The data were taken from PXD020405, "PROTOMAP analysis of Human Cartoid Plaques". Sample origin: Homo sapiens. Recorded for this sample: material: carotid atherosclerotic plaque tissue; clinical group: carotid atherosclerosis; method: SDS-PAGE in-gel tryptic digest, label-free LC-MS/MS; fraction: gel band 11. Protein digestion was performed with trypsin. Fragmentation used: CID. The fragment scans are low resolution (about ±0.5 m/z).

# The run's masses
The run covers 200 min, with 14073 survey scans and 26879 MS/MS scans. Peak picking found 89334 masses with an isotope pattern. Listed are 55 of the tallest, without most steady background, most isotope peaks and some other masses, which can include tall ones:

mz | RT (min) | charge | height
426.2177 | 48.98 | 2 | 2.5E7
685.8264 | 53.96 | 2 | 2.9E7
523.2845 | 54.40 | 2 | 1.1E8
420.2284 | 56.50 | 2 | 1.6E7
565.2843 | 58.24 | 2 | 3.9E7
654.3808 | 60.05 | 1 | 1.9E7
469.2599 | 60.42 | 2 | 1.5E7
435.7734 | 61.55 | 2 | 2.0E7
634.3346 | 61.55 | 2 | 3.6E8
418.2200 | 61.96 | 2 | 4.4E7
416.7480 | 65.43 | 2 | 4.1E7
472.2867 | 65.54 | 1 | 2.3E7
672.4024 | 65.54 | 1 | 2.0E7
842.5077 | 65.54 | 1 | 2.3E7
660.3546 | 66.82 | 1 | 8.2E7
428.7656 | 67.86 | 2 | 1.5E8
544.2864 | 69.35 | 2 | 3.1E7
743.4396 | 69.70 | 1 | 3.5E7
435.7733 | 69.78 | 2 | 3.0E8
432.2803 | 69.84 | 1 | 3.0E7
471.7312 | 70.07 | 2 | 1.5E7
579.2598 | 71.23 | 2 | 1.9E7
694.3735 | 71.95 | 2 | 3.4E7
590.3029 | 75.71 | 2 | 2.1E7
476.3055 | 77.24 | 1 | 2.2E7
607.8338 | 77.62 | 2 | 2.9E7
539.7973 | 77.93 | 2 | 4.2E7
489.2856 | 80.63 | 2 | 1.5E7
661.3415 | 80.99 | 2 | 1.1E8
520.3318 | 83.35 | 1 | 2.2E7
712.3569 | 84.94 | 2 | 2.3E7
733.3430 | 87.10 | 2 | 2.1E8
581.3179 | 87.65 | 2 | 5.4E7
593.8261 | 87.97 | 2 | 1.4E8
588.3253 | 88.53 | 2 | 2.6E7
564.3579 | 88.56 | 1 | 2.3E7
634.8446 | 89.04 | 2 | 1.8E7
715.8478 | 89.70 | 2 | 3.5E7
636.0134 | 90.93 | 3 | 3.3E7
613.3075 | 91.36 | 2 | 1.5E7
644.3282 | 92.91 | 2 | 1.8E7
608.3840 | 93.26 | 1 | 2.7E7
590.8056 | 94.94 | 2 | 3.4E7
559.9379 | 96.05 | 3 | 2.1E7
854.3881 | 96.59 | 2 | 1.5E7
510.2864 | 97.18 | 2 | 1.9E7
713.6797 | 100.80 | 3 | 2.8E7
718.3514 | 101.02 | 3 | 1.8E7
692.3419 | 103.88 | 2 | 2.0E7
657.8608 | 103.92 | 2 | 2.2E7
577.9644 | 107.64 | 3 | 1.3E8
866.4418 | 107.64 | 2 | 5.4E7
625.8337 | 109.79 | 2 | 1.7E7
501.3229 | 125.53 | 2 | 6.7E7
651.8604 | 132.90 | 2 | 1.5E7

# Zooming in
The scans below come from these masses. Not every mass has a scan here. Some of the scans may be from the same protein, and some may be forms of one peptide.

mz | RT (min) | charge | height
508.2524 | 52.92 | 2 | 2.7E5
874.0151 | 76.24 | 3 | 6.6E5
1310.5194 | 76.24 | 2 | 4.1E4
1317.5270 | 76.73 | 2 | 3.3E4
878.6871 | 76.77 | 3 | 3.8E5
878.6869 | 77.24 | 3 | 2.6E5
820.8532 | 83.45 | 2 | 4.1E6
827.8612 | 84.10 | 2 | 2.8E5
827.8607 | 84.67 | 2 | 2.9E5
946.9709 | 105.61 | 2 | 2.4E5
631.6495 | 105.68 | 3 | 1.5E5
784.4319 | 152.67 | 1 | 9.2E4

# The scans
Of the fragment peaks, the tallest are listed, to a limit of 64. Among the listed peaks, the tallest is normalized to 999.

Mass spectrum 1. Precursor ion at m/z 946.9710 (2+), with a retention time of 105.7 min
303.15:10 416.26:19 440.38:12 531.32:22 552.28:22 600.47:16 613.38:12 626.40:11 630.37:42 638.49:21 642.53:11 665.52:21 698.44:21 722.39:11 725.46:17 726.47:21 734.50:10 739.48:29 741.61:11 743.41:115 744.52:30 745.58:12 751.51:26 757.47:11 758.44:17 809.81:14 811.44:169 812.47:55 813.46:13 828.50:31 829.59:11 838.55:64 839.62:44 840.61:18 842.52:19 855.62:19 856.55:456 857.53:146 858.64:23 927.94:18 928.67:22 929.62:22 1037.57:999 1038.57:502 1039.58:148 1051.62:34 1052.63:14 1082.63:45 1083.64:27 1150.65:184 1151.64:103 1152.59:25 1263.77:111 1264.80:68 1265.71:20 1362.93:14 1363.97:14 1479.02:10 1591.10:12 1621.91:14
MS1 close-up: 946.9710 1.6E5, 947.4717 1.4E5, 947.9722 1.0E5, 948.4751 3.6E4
Fragment ions:
1037.57	y9
1038.57	y9 isotope
856.55	b7
1150.65	y10
811.44	y7
857.53	b7 isotope
743.41	b6
1263.77	y11
1151.64	y10 isotope
1264.80	y11 isotope
838.55	b7-H2O
812.47	y7 isotope
1082.63	b9
630.37	b5
828.50	a7
744.52	b6 isotope
739.48	y13 2+
1083.64	b9 isotope
531.32	b4
726.47	b6-NH3
725.46	b6-H2O
440.38	y4
613.38	b5-NH3
What it could be: {"C(+71.04)QLDVLLPEPNC(+57.02)PAPR": "moderate, 75%"}
Protein: CCN family member 3 (CCN3, P48745), if the peptide is right

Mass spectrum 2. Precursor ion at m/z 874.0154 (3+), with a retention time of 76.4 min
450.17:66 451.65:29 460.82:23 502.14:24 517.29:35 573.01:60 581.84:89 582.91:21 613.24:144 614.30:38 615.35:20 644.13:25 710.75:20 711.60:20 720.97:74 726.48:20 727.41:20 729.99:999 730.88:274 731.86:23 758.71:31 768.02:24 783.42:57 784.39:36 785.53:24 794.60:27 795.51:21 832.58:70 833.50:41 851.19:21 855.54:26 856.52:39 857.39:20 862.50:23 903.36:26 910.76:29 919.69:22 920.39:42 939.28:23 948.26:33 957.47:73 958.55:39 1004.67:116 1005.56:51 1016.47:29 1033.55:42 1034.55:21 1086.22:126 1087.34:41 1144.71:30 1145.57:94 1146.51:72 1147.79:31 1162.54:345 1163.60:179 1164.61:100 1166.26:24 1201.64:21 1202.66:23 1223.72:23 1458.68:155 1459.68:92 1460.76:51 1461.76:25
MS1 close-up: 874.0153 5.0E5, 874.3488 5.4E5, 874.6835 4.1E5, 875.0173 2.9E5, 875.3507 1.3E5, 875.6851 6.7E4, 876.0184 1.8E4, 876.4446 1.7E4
Fragment ions:
729.99	y12 2+
1162.54	b10
1163.60	b10 isotope
1458.68	y12
613.24	y4
1086.22	b19 2+
1004.67	b18 2+
1145.57	b10-NH3
1459.68	y12 isotope
581.84	b10 2+
957.47	y8
1146.51	b10-NH3 isotope
832.58	b14 2+
450.17	y3
783.42	y6
1033.55	b9
920.39	b8
958.55	y8 isotope
614.30	y4 isotope
784.39	y6 isotope
1016.47	b9-NH3
794.60	y13 2+
903.36	b8-NH3
768.02	b13 2+
1223.72	b21 2+
1201.64	y10
1034.55	b9 isotope
851.19	y14 2+
726.48	y5
What it could be: {"QRGESC(+57.02)SDLEPC(+57.02)DESSGLYC(+57.02)DR": "very strong, 99%"}
Protein: CCN family member 3 (CCN3, P48745)

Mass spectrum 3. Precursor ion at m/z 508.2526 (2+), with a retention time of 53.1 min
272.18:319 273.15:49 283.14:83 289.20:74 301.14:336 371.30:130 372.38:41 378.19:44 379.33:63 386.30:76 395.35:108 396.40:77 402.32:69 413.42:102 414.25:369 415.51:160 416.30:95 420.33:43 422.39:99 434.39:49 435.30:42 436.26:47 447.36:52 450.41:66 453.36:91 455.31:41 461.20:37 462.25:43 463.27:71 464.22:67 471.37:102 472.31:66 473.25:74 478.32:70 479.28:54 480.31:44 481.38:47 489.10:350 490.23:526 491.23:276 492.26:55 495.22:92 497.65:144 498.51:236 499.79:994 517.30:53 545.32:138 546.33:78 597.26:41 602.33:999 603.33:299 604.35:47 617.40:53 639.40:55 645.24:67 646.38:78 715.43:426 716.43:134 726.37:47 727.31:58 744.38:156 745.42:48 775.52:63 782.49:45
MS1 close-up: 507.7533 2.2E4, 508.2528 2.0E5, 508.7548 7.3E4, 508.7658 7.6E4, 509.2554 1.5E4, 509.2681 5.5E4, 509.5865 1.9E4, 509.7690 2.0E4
Fragment ions:
602.33	y5
715.43	y6
414.25	b4
301.14	b3
272.18	y2
603.33	y5 isotope
744.38	b7
545.32	y4
716.43	y6 isotope
371.30	y3
471.37	b5
422.39	y7 2+
283.14	b3-H2O
645.24	b6
727.31	b7-NH3
745.42	b7 isotope
726.37	b7-H2O
372.38	y3 isotope
What it could be: {"DGQIGC(+71.04)VPR": "strong, 90%"}
Protein: CCN family member 3 (CCN3, P48745)

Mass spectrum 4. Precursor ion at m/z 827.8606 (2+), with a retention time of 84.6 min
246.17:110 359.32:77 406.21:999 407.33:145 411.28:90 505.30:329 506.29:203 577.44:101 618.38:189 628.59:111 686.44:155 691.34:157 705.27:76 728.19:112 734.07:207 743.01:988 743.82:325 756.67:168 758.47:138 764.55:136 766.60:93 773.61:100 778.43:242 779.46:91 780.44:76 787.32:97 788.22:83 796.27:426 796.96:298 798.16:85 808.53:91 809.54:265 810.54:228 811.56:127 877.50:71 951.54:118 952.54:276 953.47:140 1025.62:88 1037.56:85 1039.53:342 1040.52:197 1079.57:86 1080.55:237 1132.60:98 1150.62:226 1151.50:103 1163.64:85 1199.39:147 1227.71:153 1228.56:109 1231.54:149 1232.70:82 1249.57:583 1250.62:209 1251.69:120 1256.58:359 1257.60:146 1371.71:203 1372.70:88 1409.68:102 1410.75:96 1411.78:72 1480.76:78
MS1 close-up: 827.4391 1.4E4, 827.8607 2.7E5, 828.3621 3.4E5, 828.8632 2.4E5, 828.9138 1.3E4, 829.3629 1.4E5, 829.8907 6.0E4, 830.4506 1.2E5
Fragment ions:
406.21	y3
743.01	y12 2+
1249.57	b11
1256.58	y10
1039.53	y8
505.30	y4
952.54	y7
778.43	y6
1150.62	b10
1250.62	b11 isotope
1371.71	y11
1040.52	y8 isotope
618.38	y5
686.44	y11 2+
1231.54	b11-H2O
1199.39	y9
1257.60	y10 isotope
407.33	y3 isotope
953.47	y7 isotope
246.17	y2
1151.50	b10 isotope
1409.68	b12
1132.60	b10-H2O
1410.75	b12 isotope
779.46	y6 isotope
1372.70	y11 isotope
1037.56	b9
1232.70	b11-H2O isotope
1480.76	b13
877.50	b8
What it could be: {"AVLDGC(+57.02)SC(+71.04)C(+57.02)LVC(+57.02)AR": "strong, 90%"}
Protein: CCN family member 3 (CCN3, P48745)

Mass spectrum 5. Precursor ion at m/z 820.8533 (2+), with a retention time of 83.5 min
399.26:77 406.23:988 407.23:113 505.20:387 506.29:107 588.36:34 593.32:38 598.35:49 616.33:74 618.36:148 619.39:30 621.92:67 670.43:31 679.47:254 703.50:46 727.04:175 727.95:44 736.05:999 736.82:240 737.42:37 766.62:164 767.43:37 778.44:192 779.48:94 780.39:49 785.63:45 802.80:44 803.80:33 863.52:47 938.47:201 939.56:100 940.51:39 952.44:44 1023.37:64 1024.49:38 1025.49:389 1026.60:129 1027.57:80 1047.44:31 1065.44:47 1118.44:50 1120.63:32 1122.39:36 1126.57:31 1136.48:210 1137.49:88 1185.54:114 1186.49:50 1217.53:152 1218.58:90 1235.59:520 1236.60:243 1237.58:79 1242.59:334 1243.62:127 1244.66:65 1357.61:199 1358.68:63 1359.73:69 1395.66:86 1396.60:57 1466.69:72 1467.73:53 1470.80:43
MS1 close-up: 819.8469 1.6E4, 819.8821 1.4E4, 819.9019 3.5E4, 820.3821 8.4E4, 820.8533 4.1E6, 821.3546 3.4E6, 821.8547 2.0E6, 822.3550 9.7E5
Relative to scan 4, this peptide measures about 14.01 Da lighter. Shared peaks include scan 4's y3, y4, y5 and y6. Moved by the same mass: that scan's b8 to 863.52, b9 to 1023.37, b10 to 1136.48, b11 to 1235.59, b12 to 1395.66.
Fragment ions:
736.05	y12 2+
406.23	y3
1235.59	b11
1025.49	y8
505.20	y4
1242.59	y10
679.47	y11 2+
1236.60	b11 isotope
1136.48	b10
938.47	y7
1357.61	y11
778.44	y6
727.04	y12-H2O 2+
1217.53	b11-H2O
618.36	y5
1026.60	y8 isotope
1243.62	y10 isotope
1185.54	y9
407.23	y3 isotope
506.29	y4 isotope
939.56	y7 isotope
779.48	y6 isotope
1218.58	b11-H2O isotope
1137.49	b10 isotope
1395.66	b12
399.26	b4
616.33	b6
1466.69	b13
621.92	y10 2+
1023.37	b9
1358.68	y11 isotope
1396.60	b12 isotope
1467.73	b13 isotope
1118.44	b10-H2O
1186.49	y9 isotope
598.35	b6-H2O
863.52	b8
703.50	b7
785.63	y13 2+
1470.80	y12
593.32	y9 2+
1024.49	b9 isotope
588.36	a6
619.39	y5 isotope
What it could be: {"AVLDGC(+57.02)SC(+57.02)C(+57.02)LVC(+57.02)AR": "very strong, 99%"}
Protein: CCN family member 3 (CCN3, P48745)

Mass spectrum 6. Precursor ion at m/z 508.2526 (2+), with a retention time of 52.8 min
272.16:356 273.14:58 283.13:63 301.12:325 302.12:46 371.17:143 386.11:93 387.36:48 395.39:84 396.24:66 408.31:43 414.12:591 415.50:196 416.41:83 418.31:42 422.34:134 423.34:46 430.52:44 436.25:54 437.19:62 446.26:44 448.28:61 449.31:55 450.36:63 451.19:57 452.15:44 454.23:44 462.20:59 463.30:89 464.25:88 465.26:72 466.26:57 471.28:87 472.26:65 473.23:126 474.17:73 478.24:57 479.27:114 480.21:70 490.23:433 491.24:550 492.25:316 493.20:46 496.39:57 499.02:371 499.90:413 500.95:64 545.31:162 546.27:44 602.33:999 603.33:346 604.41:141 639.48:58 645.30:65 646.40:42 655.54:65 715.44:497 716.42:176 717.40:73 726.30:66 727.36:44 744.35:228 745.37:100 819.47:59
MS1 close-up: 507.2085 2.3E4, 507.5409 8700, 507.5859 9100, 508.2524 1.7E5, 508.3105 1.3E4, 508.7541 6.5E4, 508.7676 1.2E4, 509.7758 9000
Same precursor as scan 3 and at about the same time. Shared peaks include that scan's b6, b7, y2, y3, y4, y5, y6 and y7 2+.
Fragment ions:
602.33	y5
414.12	b4
715.44	y6
499.02	prec-H2O 2+
272.16	y2
603.33	y5 isotope
301.12	b3
744.35	b7
716.42	y6 isotope
545.31	y4
371.17	y3
422.34	y7 2+
745.37	b7 isotope
471.28	b5
726.30	b7-H2O
645.30	b6
283.13	b3-H2O
454.23	b5-NH3
546.27	y4 isotope
What it could be: {"DGQIGC(+71.04)VPR": "strong, 90%"}
Protein: CCN family member 3 (CCN3, P48745)

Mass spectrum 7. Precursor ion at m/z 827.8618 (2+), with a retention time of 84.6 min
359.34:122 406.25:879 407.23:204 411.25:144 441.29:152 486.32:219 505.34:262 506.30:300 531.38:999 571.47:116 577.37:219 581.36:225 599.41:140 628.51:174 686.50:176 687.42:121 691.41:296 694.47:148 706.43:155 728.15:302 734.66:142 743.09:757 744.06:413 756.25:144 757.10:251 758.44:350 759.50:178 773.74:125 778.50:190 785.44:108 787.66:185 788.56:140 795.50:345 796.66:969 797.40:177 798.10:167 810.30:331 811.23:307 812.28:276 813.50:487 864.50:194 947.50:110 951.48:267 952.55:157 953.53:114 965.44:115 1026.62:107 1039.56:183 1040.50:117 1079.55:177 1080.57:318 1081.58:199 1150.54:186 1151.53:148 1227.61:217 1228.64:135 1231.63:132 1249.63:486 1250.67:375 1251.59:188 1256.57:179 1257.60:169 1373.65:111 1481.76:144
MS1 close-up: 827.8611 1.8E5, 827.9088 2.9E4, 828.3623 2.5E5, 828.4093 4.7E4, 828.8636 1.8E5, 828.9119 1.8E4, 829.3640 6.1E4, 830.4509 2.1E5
Fragment ions:
406.25	y3
743.09	y12 2+
1249.63	b11
1250.67	b11 isotope
505.34	y4
407.23	y3 isotope
778.50	y6
1150.54	b10
1256.57	y10
686.50	y11 2+
1257.60	y10 isotope
1151.53	b10 isotope
1231.63	b11-H2O
What it could be: {"AVLDGC(+71.04)SC(+57.02)C(+57.02)LVC(+57.02)AR": "very weak, 35%"}
Protein: CCN family member 3 (CCN3, P48745), if the peptide is right

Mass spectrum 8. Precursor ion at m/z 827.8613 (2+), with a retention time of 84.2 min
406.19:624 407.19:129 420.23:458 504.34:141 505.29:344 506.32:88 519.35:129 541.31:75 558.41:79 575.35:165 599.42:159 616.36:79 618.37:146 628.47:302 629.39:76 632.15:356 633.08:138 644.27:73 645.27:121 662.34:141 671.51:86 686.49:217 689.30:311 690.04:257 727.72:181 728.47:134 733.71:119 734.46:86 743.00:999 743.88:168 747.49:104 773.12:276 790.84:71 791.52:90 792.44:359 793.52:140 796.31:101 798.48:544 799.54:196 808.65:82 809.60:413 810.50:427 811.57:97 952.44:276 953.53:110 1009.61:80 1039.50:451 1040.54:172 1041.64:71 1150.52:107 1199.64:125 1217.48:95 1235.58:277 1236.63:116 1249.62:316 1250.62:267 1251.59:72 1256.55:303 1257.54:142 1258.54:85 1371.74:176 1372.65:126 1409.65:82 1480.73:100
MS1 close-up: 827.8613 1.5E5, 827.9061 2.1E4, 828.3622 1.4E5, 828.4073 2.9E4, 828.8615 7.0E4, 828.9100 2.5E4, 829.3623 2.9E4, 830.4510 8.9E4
The same precursor as scan 4 and at about the same time. A modification may sit on another residue here, which would move the fragments between the two sites. The peaks in common include that scan's y4, y5, y7, y8, y9, y10, y11 2+ and y12 2+.
Fragment ions:
743.00	y12 2+
406.19	y3
1039.50	y8
792.44	y6
505.29	y4
1249.62	b11
1256.55	y10
952.44	y7
1250.62	b11 isotope
686.49	y11 2+
1040.54	y8 isotope
618.37	y5
1257.54	y10 isotope
793.52	y6 isotope
407.19	y3 isotope
1199.64	y9
953.53	y7 isotope
1150.52	b10
1480.73	b13
506.32	y4 isotope
1409.65	b12
616.36	b6
What it could be: {"AVLDGC(+57.02)SC(+57.02)C(+71.04)LVC(+57.02)AR": "moderate, 75%"}
Protein: CCN family member 3 (CCN3, P48745), if the peptide is right

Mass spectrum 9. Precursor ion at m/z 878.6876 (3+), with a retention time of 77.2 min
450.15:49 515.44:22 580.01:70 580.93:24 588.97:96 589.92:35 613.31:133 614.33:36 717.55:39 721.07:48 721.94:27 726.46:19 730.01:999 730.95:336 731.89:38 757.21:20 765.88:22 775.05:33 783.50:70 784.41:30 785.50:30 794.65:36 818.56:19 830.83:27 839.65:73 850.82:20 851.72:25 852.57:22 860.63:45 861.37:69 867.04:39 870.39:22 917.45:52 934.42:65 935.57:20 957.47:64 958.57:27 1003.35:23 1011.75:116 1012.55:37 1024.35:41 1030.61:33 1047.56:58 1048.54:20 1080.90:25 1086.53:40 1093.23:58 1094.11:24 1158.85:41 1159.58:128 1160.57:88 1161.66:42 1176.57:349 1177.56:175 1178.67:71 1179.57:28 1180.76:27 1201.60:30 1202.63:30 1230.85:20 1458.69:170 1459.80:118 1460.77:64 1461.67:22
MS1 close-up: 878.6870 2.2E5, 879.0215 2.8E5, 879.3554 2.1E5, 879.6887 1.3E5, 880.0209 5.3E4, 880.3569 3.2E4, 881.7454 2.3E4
Fragment ions: nothing assigned
What it could be: no reliable match

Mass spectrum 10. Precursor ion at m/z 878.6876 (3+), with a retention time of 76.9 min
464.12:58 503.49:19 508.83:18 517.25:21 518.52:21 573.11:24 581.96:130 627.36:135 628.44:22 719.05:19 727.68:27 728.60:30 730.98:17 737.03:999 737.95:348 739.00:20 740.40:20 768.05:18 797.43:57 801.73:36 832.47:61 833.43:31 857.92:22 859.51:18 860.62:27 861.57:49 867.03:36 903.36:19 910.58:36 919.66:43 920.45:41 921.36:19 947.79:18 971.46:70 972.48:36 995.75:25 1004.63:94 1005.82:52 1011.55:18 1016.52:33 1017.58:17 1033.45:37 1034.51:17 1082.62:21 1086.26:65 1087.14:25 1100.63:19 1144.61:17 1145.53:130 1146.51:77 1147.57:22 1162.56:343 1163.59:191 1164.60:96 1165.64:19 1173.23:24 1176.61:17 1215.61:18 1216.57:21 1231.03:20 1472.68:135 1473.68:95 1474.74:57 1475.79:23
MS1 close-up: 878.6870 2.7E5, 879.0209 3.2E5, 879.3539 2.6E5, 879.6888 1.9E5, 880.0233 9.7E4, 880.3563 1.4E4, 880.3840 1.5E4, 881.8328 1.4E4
Compared with scan 2, the neutral mass is about 14.02 Da heavier. Shared peaks include scan 2's b8, b9, b10, b10 2+, b14 2+ and b18 2+. Moved by the same mass: that scan's y3 to 464.12, y4 to 627.36, y5 to 740.40, y6 to 797.43, y8 to 971.46.
Fragment ions:
737.03	y12 2+
1162.56	b10
1163.59	b10 isotope
627.36	y4
1472.68	y12
581.96	b10 2+
1145.53	b10-NH3
1473.68	y12 isotope
1004.63	b18 2+
1146.51	b10-NH3 isotope
971.46	y8
832.47	b14 2+
464.12	y3
797.43	y6
919.66	b16 2+
920.45	b8
1033.45	b9
867.03	b15-H2O 2+
972.48	y8 isotope
1016.52	b9-NH3
1173.23	b20 2+
628.44	y4 isotope
857.92	y14 2+
517.25	b9 2+
740.40	y5
921.36	b8 isotope
1215.61	y10
1017.58	b9-NH3 isotope
1034.51	b9 isotope
What it could be: {"QRGESC(+57.02)SDLEPC(+57.02)DESSGLYC(+71.04)DR": "strong, 85%"}
Protein: CCN family member 3 (CCN3, P48745)

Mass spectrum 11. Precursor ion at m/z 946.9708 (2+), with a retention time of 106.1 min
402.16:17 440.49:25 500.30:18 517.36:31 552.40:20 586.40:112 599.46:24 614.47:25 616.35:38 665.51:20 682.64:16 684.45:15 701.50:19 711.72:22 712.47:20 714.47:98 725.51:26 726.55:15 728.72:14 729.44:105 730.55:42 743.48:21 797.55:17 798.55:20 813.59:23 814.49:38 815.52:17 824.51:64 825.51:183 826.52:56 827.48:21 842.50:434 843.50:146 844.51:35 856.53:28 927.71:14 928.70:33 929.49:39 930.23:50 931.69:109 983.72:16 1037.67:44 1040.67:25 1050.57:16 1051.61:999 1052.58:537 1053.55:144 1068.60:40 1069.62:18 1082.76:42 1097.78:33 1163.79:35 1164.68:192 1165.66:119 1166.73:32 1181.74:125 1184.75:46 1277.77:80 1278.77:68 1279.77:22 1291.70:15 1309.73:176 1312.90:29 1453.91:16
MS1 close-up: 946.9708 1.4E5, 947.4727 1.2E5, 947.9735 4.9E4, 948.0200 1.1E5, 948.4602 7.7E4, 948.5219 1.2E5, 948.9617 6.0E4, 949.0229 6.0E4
Fragment ions:
1051.61	y9
1052.58	y9 isotope
842.50	b7
1164.68	y10
825.51	y7 or b7-NH3
843.50	b7 isotope
729.44	b6
1277.77	y11
1278.77	y11 isotope
824.51	b7-H2O
730.55	b6 isotope
1068.60	b9
616.35	b5
814.49	a7
517.36	b4
1040.67	a9
614.47	y5
599.46	b5-NH3
712.47	b6-NH3
1069.62	b9 isotope
500.30	b4-NH3
1050.57	b9-H2O
What it could be: {"C(+57.02)QLDVLLPEPNC(+71.04)PAPR": "strong, 90%"}
Protein: CCN family member 3 (CCN3, P48745)

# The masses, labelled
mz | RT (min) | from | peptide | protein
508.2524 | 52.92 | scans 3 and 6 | DGQIGC(+71.04)VPR | CCN3
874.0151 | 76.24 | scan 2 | QRGESC(+57.02)SDLEPC(+57.02)DESSGLYC(+57.02)DR | CCN3
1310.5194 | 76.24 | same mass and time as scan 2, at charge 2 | QRGESC(+57.02)SDLEPC(+57.02)DESSGLYC(+57.02)DR | CCN3
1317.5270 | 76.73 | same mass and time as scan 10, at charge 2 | QRGESC(+57.02)SDLEPC(+57.02)DESSGLYC(+71.04)DR | CCN3
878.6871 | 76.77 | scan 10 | QRGESC(+57.02)SDLEPC(+57.02)DESSGLYC(+71.04)DR | CCN3
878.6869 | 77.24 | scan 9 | unassigned | -
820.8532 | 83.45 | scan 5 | AVLDGC(+57.02)SC(+57.02)C(+57.02)LVC(+57.02)AR | CCN3
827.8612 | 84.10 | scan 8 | AVLDGC(+57.02)SC(+57.02)C(+71.04)LVC(+57.02)AR (uncertain) | CCN3, if the peptide is right
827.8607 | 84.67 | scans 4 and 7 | AVLDGC(+57.02)SC(+71.04)C(+57.02)LVC(+57.02)AR | CCN3
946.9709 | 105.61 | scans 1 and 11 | C(+57.02)QLDVLLPEPNC(+71.04)PAPR | CCN3
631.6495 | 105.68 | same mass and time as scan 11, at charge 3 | C(+57.02)QLDVLLPEPNC(+71.04)PAPR | CCN3
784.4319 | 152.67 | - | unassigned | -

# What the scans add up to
- Scans 2, 3, 4, 5, 6, 10 and 11: 4 peptides of CCN family member 3 (CCN3, P48745). These scans cover residues 56-91 and 135-159 of its 357 residues. Scans 1, 7 and 8 may belong here too.